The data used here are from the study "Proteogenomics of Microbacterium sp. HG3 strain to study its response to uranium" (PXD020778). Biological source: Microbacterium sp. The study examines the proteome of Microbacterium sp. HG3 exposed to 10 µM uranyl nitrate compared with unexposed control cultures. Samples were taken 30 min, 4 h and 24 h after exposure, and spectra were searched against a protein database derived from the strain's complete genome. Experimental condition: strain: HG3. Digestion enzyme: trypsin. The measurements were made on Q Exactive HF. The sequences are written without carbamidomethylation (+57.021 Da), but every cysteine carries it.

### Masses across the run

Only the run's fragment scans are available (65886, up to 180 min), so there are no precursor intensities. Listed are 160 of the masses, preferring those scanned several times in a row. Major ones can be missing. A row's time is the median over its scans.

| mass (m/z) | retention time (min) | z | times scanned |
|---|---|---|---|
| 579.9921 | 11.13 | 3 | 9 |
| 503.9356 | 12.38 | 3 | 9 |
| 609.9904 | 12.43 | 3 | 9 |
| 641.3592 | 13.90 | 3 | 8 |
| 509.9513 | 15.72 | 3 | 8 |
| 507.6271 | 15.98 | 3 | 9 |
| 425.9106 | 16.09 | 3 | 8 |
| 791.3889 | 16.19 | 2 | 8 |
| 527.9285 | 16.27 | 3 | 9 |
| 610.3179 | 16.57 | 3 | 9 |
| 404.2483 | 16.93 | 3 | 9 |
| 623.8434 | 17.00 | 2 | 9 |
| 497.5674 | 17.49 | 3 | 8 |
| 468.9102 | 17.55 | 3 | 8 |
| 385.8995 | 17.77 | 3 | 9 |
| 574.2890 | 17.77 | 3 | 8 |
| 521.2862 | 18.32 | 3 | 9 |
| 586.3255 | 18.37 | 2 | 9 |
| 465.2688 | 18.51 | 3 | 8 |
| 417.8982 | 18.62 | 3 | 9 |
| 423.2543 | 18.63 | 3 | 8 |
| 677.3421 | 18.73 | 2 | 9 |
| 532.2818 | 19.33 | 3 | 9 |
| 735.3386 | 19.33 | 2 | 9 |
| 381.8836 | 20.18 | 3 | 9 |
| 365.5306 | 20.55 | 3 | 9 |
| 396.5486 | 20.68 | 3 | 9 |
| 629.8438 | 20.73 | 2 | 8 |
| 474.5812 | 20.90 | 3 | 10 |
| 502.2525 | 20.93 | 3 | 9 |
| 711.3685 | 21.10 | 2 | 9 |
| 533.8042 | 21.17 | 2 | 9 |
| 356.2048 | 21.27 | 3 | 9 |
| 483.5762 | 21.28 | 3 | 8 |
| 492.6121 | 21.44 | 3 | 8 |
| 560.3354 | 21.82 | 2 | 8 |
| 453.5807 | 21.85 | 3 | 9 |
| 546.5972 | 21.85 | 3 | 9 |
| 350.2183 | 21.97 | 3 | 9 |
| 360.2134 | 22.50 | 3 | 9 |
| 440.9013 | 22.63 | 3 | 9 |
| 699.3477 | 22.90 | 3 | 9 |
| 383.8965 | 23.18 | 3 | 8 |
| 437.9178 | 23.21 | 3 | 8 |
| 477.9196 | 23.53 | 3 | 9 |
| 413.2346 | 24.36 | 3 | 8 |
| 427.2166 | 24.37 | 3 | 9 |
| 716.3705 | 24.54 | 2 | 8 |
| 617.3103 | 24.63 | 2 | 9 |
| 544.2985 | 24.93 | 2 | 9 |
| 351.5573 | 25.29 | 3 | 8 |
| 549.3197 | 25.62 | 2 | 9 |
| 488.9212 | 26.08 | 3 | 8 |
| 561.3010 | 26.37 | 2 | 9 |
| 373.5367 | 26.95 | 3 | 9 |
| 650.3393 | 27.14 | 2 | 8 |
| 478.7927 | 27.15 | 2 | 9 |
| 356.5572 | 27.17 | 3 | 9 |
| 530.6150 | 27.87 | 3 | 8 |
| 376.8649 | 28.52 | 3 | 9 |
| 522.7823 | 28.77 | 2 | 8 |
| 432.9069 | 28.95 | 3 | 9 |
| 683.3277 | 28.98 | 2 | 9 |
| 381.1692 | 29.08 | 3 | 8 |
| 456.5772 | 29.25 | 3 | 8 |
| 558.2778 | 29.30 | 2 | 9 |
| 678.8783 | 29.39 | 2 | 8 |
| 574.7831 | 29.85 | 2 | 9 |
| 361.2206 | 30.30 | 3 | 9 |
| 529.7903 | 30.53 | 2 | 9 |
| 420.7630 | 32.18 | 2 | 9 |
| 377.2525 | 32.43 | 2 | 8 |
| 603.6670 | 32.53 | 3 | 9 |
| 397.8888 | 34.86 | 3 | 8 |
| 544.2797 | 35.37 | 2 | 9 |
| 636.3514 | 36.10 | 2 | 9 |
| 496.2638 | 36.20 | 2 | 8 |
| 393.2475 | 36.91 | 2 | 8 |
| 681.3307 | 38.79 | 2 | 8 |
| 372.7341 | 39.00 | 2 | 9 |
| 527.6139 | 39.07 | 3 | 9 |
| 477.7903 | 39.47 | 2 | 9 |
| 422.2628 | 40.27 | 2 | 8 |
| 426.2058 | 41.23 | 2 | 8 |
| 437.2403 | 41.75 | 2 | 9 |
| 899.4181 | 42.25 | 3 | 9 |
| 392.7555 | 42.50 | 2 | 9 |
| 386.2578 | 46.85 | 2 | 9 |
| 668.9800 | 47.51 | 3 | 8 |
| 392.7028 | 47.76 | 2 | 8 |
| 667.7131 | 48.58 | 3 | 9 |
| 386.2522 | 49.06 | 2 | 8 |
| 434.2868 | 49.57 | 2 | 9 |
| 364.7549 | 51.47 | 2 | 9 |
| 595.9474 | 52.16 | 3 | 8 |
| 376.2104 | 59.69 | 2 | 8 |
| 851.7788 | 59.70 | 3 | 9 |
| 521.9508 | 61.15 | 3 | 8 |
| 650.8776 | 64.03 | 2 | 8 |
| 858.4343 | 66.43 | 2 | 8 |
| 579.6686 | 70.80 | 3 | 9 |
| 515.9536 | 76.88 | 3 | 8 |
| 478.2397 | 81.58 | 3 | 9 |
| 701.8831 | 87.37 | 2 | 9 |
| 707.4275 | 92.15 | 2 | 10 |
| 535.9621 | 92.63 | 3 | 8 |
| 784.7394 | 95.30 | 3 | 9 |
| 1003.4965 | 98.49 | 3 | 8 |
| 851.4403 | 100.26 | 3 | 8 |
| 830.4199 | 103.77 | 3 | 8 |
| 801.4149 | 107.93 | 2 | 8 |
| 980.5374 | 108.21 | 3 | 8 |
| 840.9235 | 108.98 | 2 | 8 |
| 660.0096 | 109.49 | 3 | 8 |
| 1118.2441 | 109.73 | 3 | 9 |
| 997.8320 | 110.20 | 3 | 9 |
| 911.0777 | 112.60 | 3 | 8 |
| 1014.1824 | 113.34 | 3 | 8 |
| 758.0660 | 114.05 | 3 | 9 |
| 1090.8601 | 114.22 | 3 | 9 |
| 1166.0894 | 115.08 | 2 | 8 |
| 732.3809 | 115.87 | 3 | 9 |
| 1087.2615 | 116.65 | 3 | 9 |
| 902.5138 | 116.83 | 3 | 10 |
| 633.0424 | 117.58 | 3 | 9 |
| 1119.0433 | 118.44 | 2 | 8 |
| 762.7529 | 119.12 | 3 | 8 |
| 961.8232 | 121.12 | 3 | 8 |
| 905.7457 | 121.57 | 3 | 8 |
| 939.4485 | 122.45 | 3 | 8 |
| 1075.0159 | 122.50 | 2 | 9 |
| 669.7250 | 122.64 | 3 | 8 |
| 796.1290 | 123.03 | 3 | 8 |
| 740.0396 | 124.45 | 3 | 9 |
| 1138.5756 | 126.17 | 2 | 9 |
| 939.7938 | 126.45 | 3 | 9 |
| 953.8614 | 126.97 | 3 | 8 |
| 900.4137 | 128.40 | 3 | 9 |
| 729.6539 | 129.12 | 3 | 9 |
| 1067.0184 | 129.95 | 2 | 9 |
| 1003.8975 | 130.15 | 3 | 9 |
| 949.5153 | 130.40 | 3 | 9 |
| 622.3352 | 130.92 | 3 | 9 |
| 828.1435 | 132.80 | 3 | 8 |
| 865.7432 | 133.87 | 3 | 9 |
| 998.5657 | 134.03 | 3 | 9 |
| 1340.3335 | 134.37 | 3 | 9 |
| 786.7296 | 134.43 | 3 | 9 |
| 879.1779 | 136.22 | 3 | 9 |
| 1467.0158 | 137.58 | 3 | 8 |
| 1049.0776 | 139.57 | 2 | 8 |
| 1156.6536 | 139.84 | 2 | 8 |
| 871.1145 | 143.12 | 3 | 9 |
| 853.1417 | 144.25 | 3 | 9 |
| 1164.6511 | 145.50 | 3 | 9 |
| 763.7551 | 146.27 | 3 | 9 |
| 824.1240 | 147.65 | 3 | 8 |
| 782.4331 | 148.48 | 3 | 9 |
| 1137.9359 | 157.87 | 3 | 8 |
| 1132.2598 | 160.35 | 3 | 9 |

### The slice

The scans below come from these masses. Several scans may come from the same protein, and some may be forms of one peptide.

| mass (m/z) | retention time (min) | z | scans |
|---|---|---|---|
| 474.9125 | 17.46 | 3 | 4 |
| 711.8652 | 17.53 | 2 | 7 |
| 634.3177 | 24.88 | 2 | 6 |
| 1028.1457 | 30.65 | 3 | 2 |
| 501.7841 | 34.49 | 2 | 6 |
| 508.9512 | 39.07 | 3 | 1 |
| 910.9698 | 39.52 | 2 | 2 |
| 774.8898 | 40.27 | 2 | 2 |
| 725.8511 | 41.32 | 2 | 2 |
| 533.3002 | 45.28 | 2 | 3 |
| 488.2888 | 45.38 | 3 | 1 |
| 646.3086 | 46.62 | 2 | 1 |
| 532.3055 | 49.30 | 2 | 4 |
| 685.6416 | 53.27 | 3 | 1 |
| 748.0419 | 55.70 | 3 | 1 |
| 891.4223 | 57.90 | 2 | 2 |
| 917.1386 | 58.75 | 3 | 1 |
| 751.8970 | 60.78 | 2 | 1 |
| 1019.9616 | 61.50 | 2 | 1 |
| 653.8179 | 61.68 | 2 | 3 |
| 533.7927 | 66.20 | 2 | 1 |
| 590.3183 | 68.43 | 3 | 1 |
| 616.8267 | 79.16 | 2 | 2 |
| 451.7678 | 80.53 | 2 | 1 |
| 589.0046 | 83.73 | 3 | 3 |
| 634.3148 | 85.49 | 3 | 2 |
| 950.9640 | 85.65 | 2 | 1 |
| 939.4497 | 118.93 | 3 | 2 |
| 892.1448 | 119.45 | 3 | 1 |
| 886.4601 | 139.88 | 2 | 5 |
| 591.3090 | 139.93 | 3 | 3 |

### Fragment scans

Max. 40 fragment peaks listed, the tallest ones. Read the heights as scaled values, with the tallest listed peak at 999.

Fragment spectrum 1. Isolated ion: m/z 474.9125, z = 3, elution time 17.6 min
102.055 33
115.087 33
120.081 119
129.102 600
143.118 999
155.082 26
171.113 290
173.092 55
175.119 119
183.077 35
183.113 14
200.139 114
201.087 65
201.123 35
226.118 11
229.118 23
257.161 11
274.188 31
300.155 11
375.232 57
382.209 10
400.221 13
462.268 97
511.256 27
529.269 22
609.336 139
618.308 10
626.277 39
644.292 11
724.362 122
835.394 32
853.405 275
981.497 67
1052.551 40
Proposed sequence: AVEAAKEDFSTVR (0.99)
Protein: Ribosome recycling factor (frr, A0ACD4B1T8, Microbacterium maritypicum)
Peak identities: [(175.119, "y1"), (274.188, "y2"), (375.232, "y3"), (462.268, "y4"), (609.336, "y5"), (724.362, "y6"), (853.405, "y7"), (981.497, "y8"), (171.113, "b2"), (300.155, "b3"), (257.161, "y2-NH3"), (835.394, "y7-H2O"), (143.118, "a2"), (173.092, "internal EA-CO"), (183.077, "internal EA-H2O"), (183.113, "internal TV-H2O"), (200.139, "internal AK"), (201.087, "internal EA"), (201.123, "internal TV"), (229.118, "internal VE"), (400.221, "internal EAAK"), (102.055, "Imm-E"), (120.081, "Imm-F")]

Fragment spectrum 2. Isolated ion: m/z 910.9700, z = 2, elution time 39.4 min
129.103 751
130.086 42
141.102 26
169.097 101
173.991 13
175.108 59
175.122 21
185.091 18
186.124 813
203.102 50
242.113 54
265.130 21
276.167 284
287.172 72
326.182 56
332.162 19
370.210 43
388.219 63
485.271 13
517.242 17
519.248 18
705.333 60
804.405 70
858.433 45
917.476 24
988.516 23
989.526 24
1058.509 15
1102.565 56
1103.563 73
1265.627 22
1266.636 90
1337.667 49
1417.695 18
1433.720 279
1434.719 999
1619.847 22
Proposed sequence: TTGKPAYNAIVWQDTR (0.99)
Protein: Glycerol kinase GlpK (glpK, A0ACD4B1M4, Microbacterium maritypicum)
Peak identities: [(175.122, "y1"), (276.167, "y2"), (519.248, "y4"), (705.333, "y5"), (804.405, "y6"), (917.476, "y7"), (988.516, "y8"), (1102.565, "y9"), (1265.627, "y10"), (1433.720, "y12"), (203.102, "b2"), (388.219, "b4"), (485.271, "b5"), (185.091, "b2-H2O"), (242.113, "b3-H2O"), (370.210, "b4-H2O"), (175.108, "a2"), (287.172, "internal TGK"), (332.162, "internal PAY"), (517.242, "internal PAYNA"), (989.526, "y8 isotope"), (1103.563, "y9 isotope")]

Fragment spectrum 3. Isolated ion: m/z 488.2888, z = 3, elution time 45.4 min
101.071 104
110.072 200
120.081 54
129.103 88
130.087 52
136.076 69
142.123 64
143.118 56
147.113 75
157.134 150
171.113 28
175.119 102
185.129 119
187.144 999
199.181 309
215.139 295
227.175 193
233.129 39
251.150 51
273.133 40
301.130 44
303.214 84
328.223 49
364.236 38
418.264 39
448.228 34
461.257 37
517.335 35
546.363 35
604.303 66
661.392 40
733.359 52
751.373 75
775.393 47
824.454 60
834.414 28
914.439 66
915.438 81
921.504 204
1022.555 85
Proposed sequence: TLIITPYDKSALK (0.99)
Protein: Ribosome recycling factor (frr, A0ACD4B1T8, Microbacterium maritypicum)
Peak identities: [(147.113, "y1"), (418.264, "y4"), (546.363, "y5"), (661.392, "y6"), (824.454, "y7"), (921.504, "y8"), (461.257, "y8(2+)"), (1022.555, "y9"), (215.139, "b2"), (328.223, "b3"), (129.103, "y1-H2O"), (130.087, "y1-NH3"), (187.144, "a2"), (157.134, "internal AL-CO"), (185.129, "internal AL"), (199.181, "internal LI-CO"), (227.175, "internal LI"), (136.076, "Imm-Y")]
Probable co-eluting peptide: RYAGLGDTIVATVK, 3+, precursor 488.61. Ions: b4 448.228, y5 517.335, b7 733.359, b8 834.414

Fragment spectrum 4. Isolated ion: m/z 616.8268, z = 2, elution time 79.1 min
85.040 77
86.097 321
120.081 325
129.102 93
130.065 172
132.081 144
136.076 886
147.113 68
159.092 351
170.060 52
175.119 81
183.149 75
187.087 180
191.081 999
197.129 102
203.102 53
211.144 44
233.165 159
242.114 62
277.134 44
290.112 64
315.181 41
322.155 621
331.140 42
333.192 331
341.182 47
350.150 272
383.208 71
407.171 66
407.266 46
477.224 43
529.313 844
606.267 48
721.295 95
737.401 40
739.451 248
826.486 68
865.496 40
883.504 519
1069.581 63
Proposed sequence: YWGSPIPVWK (0.99)
Protein: a variant or close relative of Isoleucine--tRNA ligase (ileS, A0ACD4BAE7, Microbacterium maritypicum)
Peak identities: [(147.113, "y1"), (333.192, "y2"), (529.313, "y4"), (739.451, "y6"), (826.486, "y7"), (883.504, "y8"), (1069.581, "y9"), (350.150, "b2"), (407.171, "b3"), (129.102, "y1-H2O"), (315.181, "y2-H2O"), (865.496, "y8-H2O"), (322.155, "a2"), (183.149, "internal PI-CO"), (197.129, "internal PV"), (211.144, "internal PI"), (242.114, "internal GSP"), (331.140, "internal WGS"), (383.208, "internal PVW"), (407.266, "internal PIPV"), (86.097, "Imm-L/I"), (136.076, "Imm-Y"), (159.092, "Imm-W")]

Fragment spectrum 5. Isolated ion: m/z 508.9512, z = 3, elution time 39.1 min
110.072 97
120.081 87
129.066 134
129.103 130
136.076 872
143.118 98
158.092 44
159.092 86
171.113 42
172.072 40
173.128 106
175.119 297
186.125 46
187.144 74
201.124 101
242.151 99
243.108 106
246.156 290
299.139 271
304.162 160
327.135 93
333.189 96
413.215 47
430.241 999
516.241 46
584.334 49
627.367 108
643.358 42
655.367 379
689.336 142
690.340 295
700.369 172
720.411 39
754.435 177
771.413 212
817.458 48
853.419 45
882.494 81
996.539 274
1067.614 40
Proposed sequence: IRWQAVAGNVPSAR (0.99)
Peak identities: [(175.119, "y1"), (246.156, "y2"), (333.189, "y3"), (430.241, "y4"), (643.358, "y6"), (700.369, "y7"), (771.413, "y8"), (584.334, "b4"), (655.367, "b5"), (754.435, "b6"), (882.494, "b8"), (996.539, "b9"), (158.092, "y1-NH3"), (413.215, "y4-NH3"), (129.066, "internal AG"), (143.118, "internal AV-CO"), (171.113, "internal AV"), (172.072, "internal GN"), (242.151, "internal AVA"), (243.108, "internal AGN"), (159.092, "Imm-W")]

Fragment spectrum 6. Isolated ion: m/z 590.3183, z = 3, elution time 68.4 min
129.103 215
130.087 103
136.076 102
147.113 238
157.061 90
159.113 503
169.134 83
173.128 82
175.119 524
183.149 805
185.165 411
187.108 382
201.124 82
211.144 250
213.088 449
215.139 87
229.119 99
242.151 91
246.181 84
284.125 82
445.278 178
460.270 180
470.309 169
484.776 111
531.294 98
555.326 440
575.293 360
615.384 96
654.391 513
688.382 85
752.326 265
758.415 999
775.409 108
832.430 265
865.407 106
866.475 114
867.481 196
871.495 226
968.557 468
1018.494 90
Proposed sequence: IGRVEVPDAGSLDVWR (0.99)
Peak identities: [(175.119, "y1"), (460.270, "y3"), (575.293, "y4"), (688.382, "y5"), (775.409, "y6"), (832.430, "y7"), (1018.494, "y9"), (555.326, "b5"), (654.391, "b6"), (866.475, "b8"), (284.125, "internal PDA")]

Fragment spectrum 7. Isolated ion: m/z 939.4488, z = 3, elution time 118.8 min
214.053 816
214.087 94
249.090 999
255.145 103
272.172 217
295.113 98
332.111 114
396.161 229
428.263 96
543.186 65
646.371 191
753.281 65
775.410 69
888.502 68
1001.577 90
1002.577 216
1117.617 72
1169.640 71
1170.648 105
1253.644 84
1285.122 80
Proposed sequence: TM(ox)FM(ox)DLETLEWRDDILEAFGVPR (0.90)
Protein: Glycerol kinase GlpK (glpK, A0ACD4B1M4, Microbacterium maritypicum)
Peak identities: [(272.172, "y2"), (428.263, "y4"), (646.371, "y6"), (775.410, "y7"), (888.502, "y8"), (1001.577, "y9"), (249.090, "b2"), (396.161, "b3"), (543.186, "b4"), (255.145, "y2-NH3"), (753.281, "b6-H2O"), (295.113, "internal M(ox)F")]

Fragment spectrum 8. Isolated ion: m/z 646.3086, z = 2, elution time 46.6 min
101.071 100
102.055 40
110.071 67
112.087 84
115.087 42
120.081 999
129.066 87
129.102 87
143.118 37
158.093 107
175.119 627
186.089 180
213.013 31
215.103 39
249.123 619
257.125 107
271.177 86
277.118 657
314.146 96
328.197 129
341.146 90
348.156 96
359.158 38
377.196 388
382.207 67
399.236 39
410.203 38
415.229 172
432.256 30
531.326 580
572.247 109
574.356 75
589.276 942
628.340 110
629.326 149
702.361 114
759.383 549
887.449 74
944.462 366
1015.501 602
Proposed sequence: FEAGQGIPDAMR (0.99)
Peak identities: [(175.119, "y1"), (377.196, "y3"), (589.276, "y5"), (702.361, "y6"), (759.383, "y7"), (887.449, "y8"), (944.462, "y9"), (1015.501, "y10"), (277.118, "b2"), (348.156, "b3"), (158.093, "y1-NH3"), (572.247, "b6-H2O"), (249.123, "a2"), (129.066, "internal AG"), (186.089, "internal GQ"), (257.125, "internal AGQ"), (314.146, "internal AGQG"), (101.071, "Imm-Q"), (102.055, "Imm-E"), (112.087, "Imm-R-NH3"), (120.081, "Imm-F")]

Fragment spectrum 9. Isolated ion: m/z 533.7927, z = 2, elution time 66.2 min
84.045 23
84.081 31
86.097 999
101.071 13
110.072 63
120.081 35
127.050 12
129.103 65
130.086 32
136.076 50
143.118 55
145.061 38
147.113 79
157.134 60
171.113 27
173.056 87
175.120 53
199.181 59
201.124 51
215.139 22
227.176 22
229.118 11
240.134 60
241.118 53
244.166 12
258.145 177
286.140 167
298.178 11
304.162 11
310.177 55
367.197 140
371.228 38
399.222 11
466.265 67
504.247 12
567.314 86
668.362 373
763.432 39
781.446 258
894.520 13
Proposed sequence: N(deam)GLLTTVGYK (0.98)
Protein: Glycerol kinase GlpK (glpK, A0ACD4B1M4, Microbacterium maritypicum)
Peak identities: [(147.113, "y1"), (310.177, "y2"), (367.197, "y3"), (466.265, "y4"), (567.314, "y5"), (668.362, "y6"), (781.446, "y7"), (173.056, "b2"), (286.140, "b3"), (399.222, "b4"), (129.103, "y1-H2O"), (130.086, "y1-NH3"), (763.432, "y7-H2O"), (145.061, "a2"), (258.145, "a3"), (371.228, "a4"), (143.118, "internal GL-CO"), (171.113, "internal GL"), (199.181, "internal LL-CO"), (201.124, "internal TV"), (215.139, "internal LT"), (227.176, "internal LL"), (84.081, "Imm-K-NH3"), (86.097, "Imm-L/I"), (136.076, "Imm-Y")]

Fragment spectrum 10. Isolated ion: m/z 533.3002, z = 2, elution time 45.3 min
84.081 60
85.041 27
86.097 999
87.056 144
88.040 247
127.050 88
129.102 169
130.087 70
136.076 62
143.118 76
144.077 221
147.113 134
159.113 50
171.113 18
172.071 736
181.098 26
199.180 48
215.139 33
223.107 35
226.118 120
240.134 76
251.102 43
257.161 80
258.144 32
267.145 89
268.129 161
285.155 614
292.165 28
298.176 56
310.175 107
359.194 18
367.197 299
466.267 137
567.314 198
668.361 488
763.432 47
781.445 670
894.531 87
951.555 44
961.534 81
Compared with scan 9, the neutral mass is about 0.98 Da lighter. The peaks in common include that scan's y1, y2, y3, y4, y5, y6 and y7. Shifted by that mass: scan 9's b2 to 172.071, b3 to 285.155.
Proposed sequence: NGLLTTVGYK (0.99)
Protein: Glycerol kinase GlpK (glpK, A0ACD4B1M4, Microbacterium maritypicum)
Peak identities: [(147.113, "y1"), (310.175, "y2"), (367.197, "y3"), (466.267, "y4"), (567.314, "y5"), (668.361, "y6"), (781.445, "y7"), (894.531, "y8"), (951.555, "y9"), (172.071, "b2"), (285.155, "b3"), (129.102, "y1-H2O"), (130.087, "y1-NH3"), (292.165, "y2-H2O"), (763.432, "y7-H2O"), (267.145, "b3-H2O"), (268.129, "b3-NH3"), (87.056, "a1"), (144.077, "a2"), (257.161, "a3"), (143.118, "internal GL-CO"), (171.113, "internal GL"), (215.139, "internal LT"), (240.134, "internal TVG-H2O"), (258.144, "internal TVG"), (359.194, "internal TTVG"), (84.081, "Imm-K-NH3"), (86.097, "Imm-L/I"), (136.076, "Imm-Y")]

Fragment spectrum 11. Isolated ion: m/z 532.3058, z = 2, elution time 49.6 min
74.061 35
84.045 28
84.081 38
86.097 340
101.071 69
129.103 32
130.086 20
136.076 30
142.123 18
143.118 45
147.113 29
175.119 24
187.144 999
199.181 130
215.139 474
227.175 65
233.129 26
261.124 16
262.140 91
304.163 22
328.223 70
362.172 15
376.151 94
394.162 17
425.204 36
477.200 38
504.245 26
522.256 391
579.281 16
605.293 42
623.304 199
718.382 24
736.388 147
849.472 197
Compared with scan 3, this peptide measures about 399.25 Da lighter. Shared peaks include scan 3's b2, b3 and y1. Shifted by that mass: that scan's y6 to 262.140 (y2 here), y7 to 425.204 (y3 here), y8 to 522.256 (y4 here), y9 to 623.304 (y5 here).
Proposed sequence: TLIITPYDK (0.99)
Protein: Ribosome recycling factor (frr, A0ACD4B1T8, Microbacterium maritypicum)
Peak identities: [(147.113, "y1"), (262.140, "y2"), (425.204, "y3"), (522.256, "y4"), (623.304, "y5"), (736.388, "y6"), (849.472, "y7"), (215.139, "b2"), (328.223, "b3"), (129.103, "y1-H2O"), (130.086, "y1-NH3"), (504.245, "y4-H2O"), (605.293, "y5-H2O"), (718.382, "y6-H2O"), (74.061, "a1"), (187.144, "a2"), (199.181, "internal LI-CO"), (227.175, "internal LI"), (233.129, "internal PY-CO"), (261.124, "internal PY"), (362.172, "internal TPY"), (376.151, "internal PYD"), (477.200, "internal TPYD"), (84.081, "Imm-K-NH3"), (86.097, "Imm-L/I"), (136.076, "Imm-Y")]

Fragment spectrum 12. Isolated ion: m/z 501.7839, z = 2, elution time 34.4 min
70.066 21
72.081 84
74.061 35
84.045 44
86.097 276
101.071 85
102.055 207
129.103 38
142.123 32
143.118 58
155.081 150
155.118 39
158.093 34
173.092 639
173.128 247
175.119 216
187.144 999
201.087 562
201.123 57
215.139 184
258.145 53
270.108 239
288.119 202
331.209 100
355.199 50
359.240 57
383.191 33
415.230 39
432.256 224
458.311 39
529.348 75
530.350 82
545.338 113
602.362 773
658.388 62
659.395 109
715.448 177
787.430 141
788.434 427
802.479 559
Proposed sequence: AESLGLTGVR (0.99)
Protein: a variant or close relative of Isoleucine--tRNA ligase (ileS, A0ACD4BAE7, Microbacterium maritypicum)
Peak identities: [(175.119, "y1"), (331.209, "y3"), (432.256, "y4"), (545.338, "y5"), (602.362, "y6"), (715.448, "y7"), (802.479, "y8"), (201.087, "b2"), (288.119, "b3"), (158.093, "y1-NH3"), (415.230, "y4-NH3"), (270.108, "b3-H2O"), (383.191, "b4-H2O"), (173.092, "a2"), (173.128, "internal SL-CO"), (187.144, "internal LT-CO"), (201.123, "internal SL"), (215.139, "internal LT"), (258.145, "internal SLG"), (72.081, "Imm-V"), (74.061, "Imm-T"), (84.045, "Imm-E-H2O"), (86.097, "Imm-L/I"), (102.055, "Imm-E")]

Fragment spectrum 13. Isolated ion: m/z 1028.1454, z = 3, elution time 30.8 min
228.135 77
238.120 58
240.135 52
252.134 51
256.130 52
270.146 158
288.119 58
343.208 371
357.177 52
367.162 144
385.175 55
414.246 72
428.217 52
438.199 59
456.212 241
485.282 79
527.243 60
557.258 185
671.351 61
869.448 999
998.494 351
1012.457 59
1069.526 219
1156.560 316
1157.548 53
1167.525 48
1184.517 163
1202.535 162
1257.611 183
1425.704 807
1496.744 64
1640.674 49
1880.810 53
Proposed sequence: NLSETQNEQSAPASEAPATSAEPTGEAAPAR (0.90)
Peak identities: [(343.208, "y3"), (414.246, "y4"), (485.282, "y5"), (671.351, "y7"), (869.448, "y9"), (998.494, "y10"), (1069.526, "y11"), (1156.560, "y12"), (1257.611, "y13"), (1425.704, "y15"), (1496.744, "y16"), (228.135, "b2"), (1202.535, "b11"), (527.243, "b5-H2O"), (1184.517, "b11-H2O"), (238.120, "internal SAP-H2O"), (240.135, "internal APA"), (252.134, "internal PAT-H2O"), (256.130, "internal SAP"), (270.146, "internal PAT"), (288.119, "internal ASE"), (357.177, "internal PATS"), (385.175, "internal PASE"), (428.217, "internal PATSA"), (456.212, "internal PASEA"), (557.258, "internal PATSAE")]

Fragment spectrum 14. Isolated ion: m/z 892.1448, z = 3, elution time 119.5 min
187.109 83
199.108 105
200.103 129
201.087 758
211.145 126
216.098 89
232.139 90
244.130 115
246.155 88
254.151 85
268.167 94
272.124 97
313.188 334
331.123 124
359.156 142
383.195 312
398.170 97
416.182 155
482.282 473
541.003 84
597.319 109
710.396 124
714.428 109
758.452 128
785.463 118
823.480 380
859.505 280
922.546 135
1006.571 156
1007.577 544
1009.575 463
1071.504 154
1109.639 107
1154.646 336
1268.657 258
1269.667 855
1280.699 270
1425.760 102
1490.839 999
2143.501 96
Proposed sequence: EAVSQDELQALPLGDVSVLLDHLGR (0.90)
Peak identities: [(232.139, "y2"), (482.282, "y4"), (597.319, "y5"), (710.396, "y6"), (823.480, "y7"), (922.546, "y8"), (1009.575, "y9"), (1280.699, "y12"), (1490.839, "y14"), (201.087, "b2"), (1071.504, "b10"), (187.109, "internal VS"), (200.103, "internal QA"), (211.145, "internal LP"), (216.098, "internal SQ"), (268.167, "internal PLG"), (272.124, "internal GDV"), (313.188, "internal LQA"), (331.123, "internal SQD"), (383.195, "internal PLGD")]
Probable co-eluting peptide: SGVDGVDFFTSAIAAVAR, 2+, precursor 891.96. Ions: b3 244.130, y2 246.155, b4 359.156, y8 758.452, y9 859.505, y10 1006.571, y12 1268.657

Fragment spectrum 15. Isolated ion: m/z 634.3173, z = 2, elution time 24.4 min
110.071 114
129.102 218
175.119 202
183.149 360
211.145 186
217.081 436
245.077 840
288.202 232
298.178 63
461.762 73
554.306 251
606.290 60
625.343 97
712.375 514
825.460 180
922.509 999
Proposed sequence: DETPLSAHELR (0.99)
Protein: Isoleucine--tRNA ligase (ileS, A0ACD4BAE7, Microbacterium maritypicum)
Peak identities: [(175.119, "y1"), (288.202, "y2"), (554.306, "y4"), (625.343, "y5"), (712.375, "y6"), (825.460, "y7"), (922.509, "y8"), (461.762, "y8(2+)"), (245.077, "b2"), (217.081, "a2"), (183.149, "internal PL-CO"), (211.145, "internal PL"), (298.178, "internal PLS"), (110.071, "Imm-H")]

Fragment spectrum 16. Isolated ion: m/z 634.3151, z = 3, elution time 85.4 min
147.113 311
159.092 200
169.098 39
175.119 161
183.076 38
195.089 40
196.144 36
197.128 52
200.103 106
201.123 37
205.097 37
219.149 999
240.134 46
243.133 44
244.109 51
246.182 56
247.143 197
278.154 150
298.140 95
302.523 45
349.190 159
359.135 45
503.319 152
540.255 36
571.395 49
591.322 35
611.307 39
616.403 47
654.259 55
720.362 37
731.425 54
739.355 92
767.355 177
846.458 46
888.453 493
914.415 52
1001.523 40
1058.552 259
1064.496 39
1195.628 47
Proposed sequence: VFGWDTHGLPAELEAMK (0.99)
Protein: Isoleucine--tRNA ligase (ileS, A0ACD4BAE7, Microbacterium maritypicum)
Peak identities: [(147.113, "y1"), (278.154, "y2"), (349.190, "y3"), (591.322, "y5"), (720.362, "y6"), (888.453, "y8"), (1001.523, "y9"), (1058.552, "y10"), (1195.628, "y11"), (247.143, "b2"), (219.149, "a2"), (169.098, "internal PA"), (195.089, "internal HG"), (205.097, "internal FG"), (243.133, "internal EL"), (244.109, "internal GW"), (298.140, "internal PAE"), (359.135, "internal GWD"), (611.307, "internal PAELEA"), (159.092, "Imm-W")]

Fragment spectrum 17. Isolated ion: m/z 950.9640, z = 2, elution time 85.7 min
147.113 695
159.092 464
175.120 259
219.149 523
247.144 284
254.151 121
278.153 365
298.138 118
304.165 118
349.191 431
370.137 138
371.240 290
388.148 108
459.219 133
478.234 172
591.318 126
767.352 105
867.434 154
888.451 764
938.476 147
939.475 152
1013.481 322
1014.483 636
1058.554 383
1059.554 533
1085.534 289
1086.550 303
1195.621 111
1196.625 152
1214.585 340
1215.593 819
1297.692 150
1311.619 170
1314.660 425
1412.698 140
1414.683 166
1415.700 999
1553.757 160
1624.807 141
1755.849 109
The same neutral mass as scan 16, at another charge and at about the same time. Shared peaks include that scan's b2, y1, y2, y3, y5, y8, y10 and y11.
Proposed sequence: VFGWDTHGLPAELEAMK (0.99)
Protein: Isoleucine--tRNA ligase (ileS, A0ACD4BAE7, Microbacterium maritypicum)
Peak identities: [(147.113, "y1"), (278.153, "y2"), (349.191, "y3"), (478.234, "y4"), (591.318, "y5"), (888.451, "y8"), (1058.554, "y10"), (1195.621, "y11"), (247.144, "b2"), (304.165, "b3"), (1013.481, "b9"), (219.149, "a2"), (298.138, "internal PAE"), (159.092, "Imm-W"), (1196.625, "y11 isotope")]

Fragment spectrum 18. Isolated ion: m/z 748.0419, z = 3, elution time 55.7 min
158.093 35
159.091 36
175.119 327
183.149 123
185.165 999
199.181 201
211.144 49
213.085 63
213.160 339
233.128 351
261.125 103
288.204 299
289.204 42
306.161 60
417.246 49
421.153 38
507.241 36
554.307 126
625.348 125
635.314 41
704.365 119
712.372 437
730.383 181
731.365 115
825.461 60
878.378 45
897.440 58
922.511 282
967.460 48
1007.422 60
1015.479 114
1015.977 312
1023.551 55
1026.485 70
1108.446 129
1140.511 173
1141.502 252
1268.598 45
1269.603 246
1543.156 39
Relative to scan 15, the neutral mass is about 974.48 Da heavier. Shared peaks include that scan's y1, y2, y4, y5, y6, y7 and y8.
Proposed sequence: VLPYCWRDETPLSAHELR (0.99)
Protein: Isoleucine--tRNA ligase (ileS, A0ACD4BAE7, Microbacterium maritypicum)
Peak identities: [(175.119, "y1"), (288.204, "y2"), (417.246, "y3"), (554.307, "y4"), (625.348, "y5"), (712.372, "y6"), (825.461, "y7"), (922.511, "y8"), (1023.551, "y9"), (1015.479, "y16(2+)"), (213.160, "b2"), (158.093, "y1-NH3"), (185.165, "a2"), (183.149, "internal LP-CO"), (211.144, "internal LP"), (233.128, "internal PY-CO"), (261.125, "internal PY"), (421.153, "internal PYC"), (635.314, "internal PLSAHE"), (159.091, "Imm-W")]

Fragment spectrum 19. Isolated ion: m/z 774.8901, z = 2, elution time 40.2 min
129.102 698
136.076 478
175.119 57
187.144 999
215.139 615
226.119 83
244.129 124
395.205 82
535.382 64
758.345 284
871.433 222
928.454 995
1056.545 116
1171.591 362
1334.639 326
Proposed sequence: TLYDKGLAYEGYR (0.99)
Protein: Isoleucine--tRNA ligase (ileS, A0ACD4BAE7, Microbacterium maritypicum)
Peak identities: [(175.119, "y1"), (395.205, "y3"), (758.345, "y6"), (871.433, "y7"), (928.454, "y8"), (1056.545, "y9"), (1334.639, "y11"), (215.139, "b2"), (187.144, "a2"), (244.129, "internal DK"), (136.076, "Imm-Y")]

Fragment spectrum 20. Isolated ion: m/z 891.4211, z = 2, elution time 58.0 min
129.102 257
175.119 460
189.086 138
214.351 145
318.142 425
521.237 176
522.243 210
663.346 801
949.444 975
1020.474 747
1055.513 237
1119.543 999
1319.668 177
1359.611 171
Proposed sequence: EFADTVVAPQAYEADR (0.90)
Protein: Acyl-CoA dehydrogenase family protein (PWF71_08530, A0AAJ5VE78, Microbacterium maritypicum)
Peak identities: [(175.119, "y1"), (949.444, "y8"), (1020.474, "y9"), (1119.543, "y10"), (1319.668, "y12")]

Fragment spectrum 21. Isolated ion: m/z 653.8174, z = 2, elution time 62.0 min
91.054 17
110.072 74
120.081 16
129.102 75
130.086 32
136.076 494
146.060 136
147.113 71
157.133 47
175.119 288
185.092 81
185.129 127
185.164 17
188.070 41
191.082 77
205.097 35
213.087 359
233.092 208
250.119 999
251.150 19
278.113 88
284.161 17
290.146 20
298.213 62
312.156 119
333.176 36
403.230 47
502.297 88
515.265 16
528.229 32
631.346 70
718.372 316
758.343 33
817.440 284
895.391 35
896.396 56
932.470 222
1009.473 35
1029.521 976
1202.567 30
Proposed sequence: NYPDVSEVLDR (0.99)
Protein: Isoleucine--tRNA ligase (ileS, A0ACD4BAE7, Microbacterium maritypicum)
Peak identities: [(175.119, "y1"), (290.146, "y2"), (403.230, "y3"), (502.297, "y4"), (631.346, "y5"), (718.372, "y6"), (817.440, "y7"), (932.470, "y8"), (1029.521, "y9"), (515.265, "y9(2+)"), (278.113, "b2"), (250.119, "a2"), (185.092, "internal PD-CO"), (213.087, "internal PD"), (312.156, "internal PDV"), (528.229, "internal PDVSE"), (136.076, "Imm-Y")]

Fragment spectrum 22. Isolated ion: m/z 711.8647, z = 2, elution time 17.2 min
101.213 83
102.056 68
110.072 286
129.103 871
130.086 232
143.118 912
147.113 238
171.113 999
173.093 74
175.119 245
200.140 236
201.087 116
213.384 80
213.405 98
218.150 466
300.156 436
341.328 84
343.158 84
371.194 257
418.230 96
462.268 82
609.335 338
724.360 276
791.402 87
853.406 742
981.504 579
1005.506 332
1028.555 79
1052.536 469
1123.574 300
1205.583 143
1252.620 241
Same neutral mass as scan 1, at another charge and at about the same time. Shared peaks include scan 1's b2, b3, y1, y4, y5, y6, y7 and y8.
Proposed sequence: AVEAAKEDFSTVR (0.99)
Protein: Ribosome recycling factor (frr, A0ACD4B1T8, Microbacterium maritypicum)
Peak identities: [(175.119, "y1"), (462.268, "y4"), (609.335, "y5"), (724.360, "y6"), (853.406, "y7"), (981.504, "y8"), (1052.536, "y9"), (1123.574, "y10"), (1252.620, "y11"), (171.113, "b2"), (300.156, "b3"), (371.194, "b4"), (143.118, "a2"), (173.093, "internal EA-CO"), (200.140, "internal AK"), (201.087, "internal EA"), (102.056, "Imm-E")]
Probable co-eluting peptide: ARYTEAVVDAEAK, 2+, precursor 711.87. Ions: y1 147.113, y2 218.150, y4 418.230, b7 791.402, b9 1005.506, b11 1205.583

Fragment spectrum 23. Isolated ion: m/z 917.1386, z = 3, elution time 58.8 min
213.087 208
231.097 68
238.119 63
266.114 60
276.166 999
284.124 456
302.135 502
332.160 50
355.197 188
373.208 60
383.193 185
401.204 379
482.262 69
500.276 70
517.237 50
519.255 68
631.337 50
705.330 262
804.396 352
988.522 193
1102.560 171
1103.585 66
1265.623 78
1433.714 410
Against scan 2, the neutral mass is about 928.47 Da heavier. The peaks in common include scan 2's y2, y4, y5, y6, y8, y9, y10 and y12.
Proposed sequence: ETAVVWDKTTGKPAYNAIVWQDTR (0.99)
Protein: Glycerol kinase GlpK (glpK, A0ACD4B1M4, Microbacterium maritypicum)
Peak identities: [(276.166, "y2"), (519.255, "y4"), (705.330, "y5"), (804.396, "y6"), (988.522, "y8"), (1102.560, "y9"), (1265.623, "y10"), (1433.714, "y12"), (231.097, "b2"), (302.135, "b3"), (401.204, "b4"), (500.276, "b5"), (213.087, "b2-H2O"), (284.124, "b3-H2O"), (383.193, "b4-H2O"), (482.262, "b5-H2O"), (373.208, "a4"), (332.160, "internal PAY"), (517.237, "internal PAYNA")]

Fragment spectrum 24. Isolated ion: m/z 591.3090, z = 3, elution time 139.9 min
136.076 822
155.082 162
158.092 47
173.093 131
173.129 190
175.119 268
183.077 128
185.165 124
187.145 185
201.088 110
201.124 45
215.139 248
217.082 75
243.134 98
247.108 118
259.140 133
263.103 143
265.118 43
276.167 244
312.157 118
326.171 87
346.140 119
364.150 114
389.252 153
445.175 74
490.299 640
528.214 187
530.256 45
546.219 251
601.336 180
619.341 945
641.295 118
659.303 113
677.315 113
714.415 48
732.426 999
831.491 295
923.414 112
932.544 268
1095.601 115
Proposed sequence: EAFDTLYTVLETLTR (0.99)
Protein: Isoleucine--tRNA ligase (ileS, A0ACD4BAE7, Microbacterium maritypicum)
Peak identities: [(175.119, "y1"), (276.167, "y2"), (389.252, "y3"), (490.299, "y4"), (619.341, "y5"), (732.426, "y6"), (831.491, "y7"), (932.544, "y8"), (1095.601, "y9"), (201.088, "b2"), (677.315, "b6"), (158.092, "y1-NH3"), (259.140, "y2-NH3"), (601.336, "y5-H2O"), (714.415, "y6-H2O"), (183.077, "b2-H2O"), (445.175, "b4-H2O"), (546.219, "b5-H2O"), (659.303, "b6-H2O"), (923.414, "b8-H2O"), (173.093, "a2"), (173.129, "internal TV-CO"), (187.145, "internal TL-CO"), (201.124, "internal TV"), (215.139, "internal TL"), (217.082, "internal DT"), (243.134, "internal LE"), (247.108, "internal YT-H2O"), (263.103, "internal FD"), (265.118, "internal YT"), (346.140, "internal FDT-H2O"), (364.150, "internal FDT"), (136.076, "Imm-Y")]

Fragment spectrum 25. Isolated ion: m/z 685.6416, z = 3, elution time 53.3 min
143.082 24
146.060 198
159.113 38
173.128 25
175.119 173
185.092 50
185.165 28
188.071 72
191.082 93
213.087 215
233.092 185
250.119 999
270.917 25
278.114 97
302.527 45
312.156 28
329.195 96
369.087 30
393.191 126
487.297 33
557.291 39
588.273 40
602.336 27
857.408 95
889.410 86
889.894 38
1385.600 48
Against scan 21, the neutral mass is about 748.28 Da heavier. Shared peaks include that scan's b2 and y1. Shifted by that mass, divided by the ion's charge: scan 21's y9(2+) to 889.410 (y16(2+) here).
Proposed sequence: NYPDVSEVLDRDGSDAM(ox)R (0.60); something unlisted (0.40)
Protein: Isoleucine--tRNA ligase (ileS, A0ACD4BAE7, Microbacterium maritypicum), if the peptide is right
Peak identities: [(175.119, "y1"), (393.191, "y3"), (889.410, "y16(2+)"), (278.114, "b2"), (329.195, "y3-CH4SO"), (588.273, "y6-CH4SO"), (857.408, "y16-CH4SO(2+)"), (250.119, "a2"), (185.092, "internal PD-CO"), (213.087, "internal PD"), (312.156, "internal PDV")]

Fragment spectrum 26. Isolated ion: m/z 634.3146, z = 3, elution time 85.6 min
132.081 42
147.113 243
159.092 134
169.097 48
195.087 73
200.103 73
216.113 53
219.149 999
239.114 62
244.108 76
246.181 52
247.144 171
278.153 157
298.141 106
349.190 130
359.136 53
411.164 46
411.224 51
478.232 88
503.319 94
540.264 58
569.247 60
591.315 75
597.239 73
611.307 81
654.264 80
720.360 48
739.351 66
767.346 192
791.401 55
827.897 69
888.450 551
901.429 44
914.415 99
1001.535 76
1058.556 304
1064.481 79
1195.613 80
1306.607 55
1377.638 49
The same precursor as scan 16 and at about the same time. Recurring here: that scan's y2, y3, y5, y6, y8, y9, y10 and y11.
Proposed sequence: VFGWDTHGLPAELEAMK (0.99)
Protein: Isoleucine--tRNA ligase (ileS, A0ACD4BAE7, Microbacterium maritypicum)
Peak identities: [(147.113, "y1"), (278.153, "y2"), (349.190, "y3"), (478.232, "y4"), (591.315, "y5"), (720.360, "y6"), (791.401, "y7"), (888.450, "y8"), (1001.535, "y9"), (1058.556, "y10"), (1195.613, "y11"), (827.897, "y15(2+)"), (901.429, "y16(2+)"), (247.144, "b2"), (219.149, "a2"), (169.097, "internal PA"), (195.087, "internal HG"), (216.113, "internal GW-CO"), (239.114, "internal TH"), (244.108, "internal GW"), (298.141, "internal PAE"), (359.136, "internal GWD"), (411.164, "internal DTHG"), (411.224, "internal LPAE"), (540.264, "internal PAELE"), (611.307, "internal PAELEA"), (159.092, "Imm-W")]

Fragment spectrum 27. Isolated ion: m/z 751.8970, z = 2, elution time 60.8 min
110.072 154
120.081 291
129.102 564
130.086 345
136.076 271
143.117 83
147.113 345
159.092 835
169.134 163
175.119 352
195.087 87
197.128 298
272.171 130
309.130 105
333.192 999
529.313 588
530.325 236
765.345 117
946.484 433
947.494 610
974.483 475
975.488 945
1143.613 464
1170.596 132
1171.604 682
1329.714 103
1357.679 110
Against scan 4, the neutral mass is about 270.14 Da heavier. The peaks in common include scan 4's y1, y2 and y4.
Proposed sequence: NRYWGSPIPVWK (0.90)
Protein: a variant or close relative of Isoleucine--tRNA ligase (ileS, A0ACD4BAE7, Microbacterium maritypicum)
Peak identities: [(147.113, "y1"), (333.192, "y2"), (529.313, "y4"), (974.483, "b8"), (1170.596, "b10"), (129.102, "y1-H2O"), (130.086, "y1-NH3"), (946.484, "a8"), (169.134, "internal PV-CO"), (197.128, "internal PV"), (136.076, "Imm-Y"), (159.092, "Imm-W")]

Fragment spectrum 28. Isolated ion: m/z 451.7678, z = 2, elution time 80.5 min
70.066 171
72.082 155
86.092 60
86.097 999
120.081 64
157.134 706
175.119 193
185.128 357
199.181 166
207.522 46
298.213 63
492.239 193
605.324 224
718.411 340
Proposed sequence: ALLLMWR (0.80); AILLMWR (0.15)
Protein: Uncharacterized protein (MLI01_22880, A0A4Y4BBW8, Microbacterium maritypicum)
Peak identities for the leading candidate: [(175.119, "y1"), (492.239, "y3"), (605.324, "y4"), (718.411, "y5"), (185.128, "b2"), (298.213, "b3"), (157.134, "a2"), (86.097, "Imm-L/I")]

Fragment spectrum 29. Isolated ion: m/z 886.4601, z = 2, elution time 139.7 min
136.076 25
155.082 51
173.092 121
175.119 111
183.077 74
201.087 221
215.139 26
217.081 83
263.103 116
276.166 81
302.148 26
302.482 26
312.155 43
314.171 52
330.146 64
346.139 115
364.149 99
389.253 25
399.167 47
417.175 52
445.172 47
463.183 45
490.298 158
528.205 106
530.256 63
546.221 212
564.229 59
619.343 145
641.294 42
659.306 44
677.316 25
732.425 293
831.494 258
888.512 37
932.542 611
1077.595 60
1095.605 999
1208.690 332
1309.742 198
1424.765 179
The same neutral mass as scan 24, at another charge and at about the same time. Shared peaks include scan 24's y2, y3, y4, y5, y6, y7, y8 and y9.
Proposed sequence: EAFDTLYTVLETLTR (0.99)
Protein: Isoleucine--tRNA ligase (ileS, A0ACD4BAE7, Microbacterium maritypicum)
Peak identities: [(175.119, "y1"), (276.166, "y2"), (389.253, "y3"), (490.298, "y4"), (619.343, "y5"), (732.425, "y6"), (831.494, "y7"), (932.542, "y8"), (1095.605, "y9"), (1208.690, "y10"), (1309.742, "y11"), (1424.765, "y12"), (201.087, "b2"), (463.183, "b4"), (564.229, "b5"), (677.316, "b6"), (1077.595, "y9-H2O"), (183.077, "b2-H2O"), (330.146, "b3-H2O"), (445.172, "b4-H2O"), (546.221, "b5-H2O"), (659.306, "b6-H2O"), (173.092, "a2"), (215.139, "internal TL"), (217.081, "internal DT"), (263.103, "internal FD"), (346.139, "internal FDT-H2O"), (364.149, "internal FDT"), (136.076, "Imm-Y")]

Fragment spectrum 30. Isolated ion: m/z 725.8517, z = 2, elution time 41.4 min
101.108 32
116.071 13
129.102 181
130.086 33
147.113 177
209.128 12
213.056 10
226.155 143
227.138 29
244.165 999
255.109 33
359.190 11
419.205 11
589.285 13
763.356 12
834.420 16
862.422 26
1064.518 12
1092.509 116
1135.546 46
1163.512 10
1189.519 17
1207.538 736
Proposed sequence: DRFWTGVTEDPK (0.99)
Protein: Isoleucine--tRNA ligase (ileS, A0ACD4BAE7, Microbacterium maritypicum)
Peak identities: [(147.113, "y1"), (244.165, "y2"), (359.190, "y3"), (589.285, "y5"), (419.205, "b3"), (763.356, "b6"), (862.422, "b7"), (1092.509, "b9"), (1207.538, "b10"), (129.102, "y1-H2O"), (130.086, "y1-NH3"), (226.155, "y2-H2O"), (227.138, "y2-NH3"), (255.109, "b2-NH3"), (1189.519, "b10-H2O"), (834.420, "a7"), (1064.518, "a9"), (101.108, "Imm-K")]

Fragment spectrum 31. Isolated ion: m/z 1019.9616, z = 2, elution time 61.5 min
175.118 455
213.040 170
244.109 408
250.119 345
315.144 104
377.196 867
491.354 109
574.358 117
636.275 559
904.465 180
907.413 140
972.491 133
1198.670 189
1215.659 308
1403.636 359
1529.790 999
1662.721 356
Proposed sequence: NYPDVSEVLDRDGSDAMR (0.60); something unlisted (0.40)
Protein: Isoleucine--tRNA ligase (ileS, A0ACD4BAE7, Microbacterium maritypicum), if the peptide is right
Peak identities: [(175.118, "y1"), (377.196, "y3"), (636.275, "y6"), (1403.636, "b12"), (1662.721, "b15"), (250.119, "a2")]

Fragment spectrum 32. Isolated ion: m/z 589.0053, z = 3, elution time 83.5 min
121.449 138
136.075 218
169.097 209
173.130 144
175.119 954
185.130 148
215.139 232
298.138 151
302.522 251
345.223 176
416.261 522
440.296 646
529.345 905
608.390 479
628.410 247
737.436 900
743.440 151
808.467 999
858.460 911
Proposed sequence: RAIVPAEAVDDVIAAVR (0.99)
Peak identities: [(175.119, "y1"), (345.223, "y3"), (416.261, "y4"), (529.345, "y5"), (628.410, "y6"), (743.440, "y7"), (858.460, "y8"), (440.296, "b4"), (608.390, "b6"), (737.436, "b7"), (808.467, "b8"), (169.097, "internal PA"), (185.130, "internal AI"), (298.138, "internal PAE")]

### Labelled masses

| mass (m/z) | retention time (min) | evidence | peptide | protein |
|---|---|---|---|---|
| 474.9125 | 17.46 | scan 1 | AVEAAKEDFSTVR | frr |
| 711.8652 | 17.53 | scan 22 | AVEAAKEDFSTVR | frr |
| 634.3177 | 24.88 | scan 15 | DETPLSAHELR | ileS |
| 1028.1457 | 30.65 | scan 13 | NLSETQNEQSAPASEAPATSAEPTGEAAPAR | - |
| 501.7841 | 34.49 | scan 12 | AESLGLTGVR | a variant or close relative of ileS |
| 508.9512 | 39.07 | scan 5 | IRWQAVAGNVPSAR | - |
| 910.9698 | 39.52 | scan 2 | TTGKPAYNAIVWQDTR | glpK |
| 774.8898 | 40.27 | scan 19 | TLYDKGLAYEGYR | ileS |
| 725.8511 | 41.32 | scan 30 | DRFWTGVTEDPK | ileS |
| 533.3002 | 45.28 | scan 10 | NGLLTTVGYK | glpK |
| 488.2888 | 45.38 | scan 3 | TLIITPYDKSALK | frr |
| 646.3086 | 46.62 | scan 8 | FEAGQGIPDAMR | - |
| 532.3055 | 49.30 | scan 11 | TLIITPYDK | frr |
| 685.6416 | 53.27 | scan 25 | NYPDVSEVLDRDGSDAM(ox)R (uncertain) | ileS, if the peptide is right |
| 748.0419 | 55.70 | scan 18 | VLPYCWRDETPLSAHELR | ileS |
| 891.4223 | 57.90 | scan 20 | EFADTVVAPQAYEADR | Acyl-CoA dehydrogenase family protein (A0AAJ5VE78) |
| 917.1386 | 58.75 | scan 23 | ETAVVWDKTTGKPAYNAIVWQDTR | glpK |
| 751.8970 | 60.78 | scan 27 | NRYWGSPIPVWK | a variant or close relative of ileS |
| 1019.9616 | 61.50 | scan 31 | NYPDVSEVLDRDGSDAMR (uncertain) | ileS, if the peptide is right |
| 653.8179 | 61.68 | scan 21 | NYPDVSEVLDR | ileS |
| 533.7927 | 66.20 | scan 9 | N(deam)GLLTTVGYK | glpK |
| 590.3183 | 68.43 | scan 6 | IGRVEVPDAGSLDVWR | - |
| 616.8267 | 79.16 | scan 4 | YWGSPIPVWK | a variant or close relative of ileS |
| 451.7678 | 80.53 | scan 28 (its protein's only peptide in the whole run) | ALLLMWR (I or L uncertain) | Uncharacterized protein (A0A4Y4BBW8) (rests on one peptide) |
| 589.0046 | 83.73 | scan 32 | RAIVPAEAVDDVIAAVR | - |
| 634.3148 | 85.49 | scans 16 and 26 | VFGWDTHGLPAELEAMK | ileS |
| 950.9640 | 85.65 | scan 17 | VFGWDTHGLPAELEAMK | ileS |
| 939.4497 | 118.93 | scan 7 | TM(ox)FM(ox)DLETLEWRDDILEAFGVPR | glpK |
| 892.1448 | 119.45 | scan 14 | EAVSQDELQALPLGDVSVLLDHLGR | - |
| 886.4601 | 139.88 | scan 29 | EAFDTLYTVLETLTR | ileS |
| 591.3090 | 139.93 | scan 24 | EAFDTLYTVLETLTR | ileS |

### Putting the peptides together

- Scans 1, 3, 11 and 22: 3 peptides of Ribosome recycling factor (frr, A0ACD4B1T8, Microbacterium maritypicum). These scans cover residues 16-28 and 64-76 of its 184 residues.
- Scans 2, 7, 9, 10 and 23: 4 peptides of Glycerol kinase GlpK (glpK, A0ACD4B1M4, Microbacterium maritypicum). These scans cover residues 83-106, 191-213 and 285-294 of its 504 residues.
- Scans 4, 12, 15, 16, 17, 18, 19, 21, 24, 26, 27, 29 and 30: 10 peptides of Isoleucine--tRNA ligase (ileS, A0ACD4BAE7, Microbacterium maritypicum) or of its close relatives. Scans 25 and 31 may belong here too.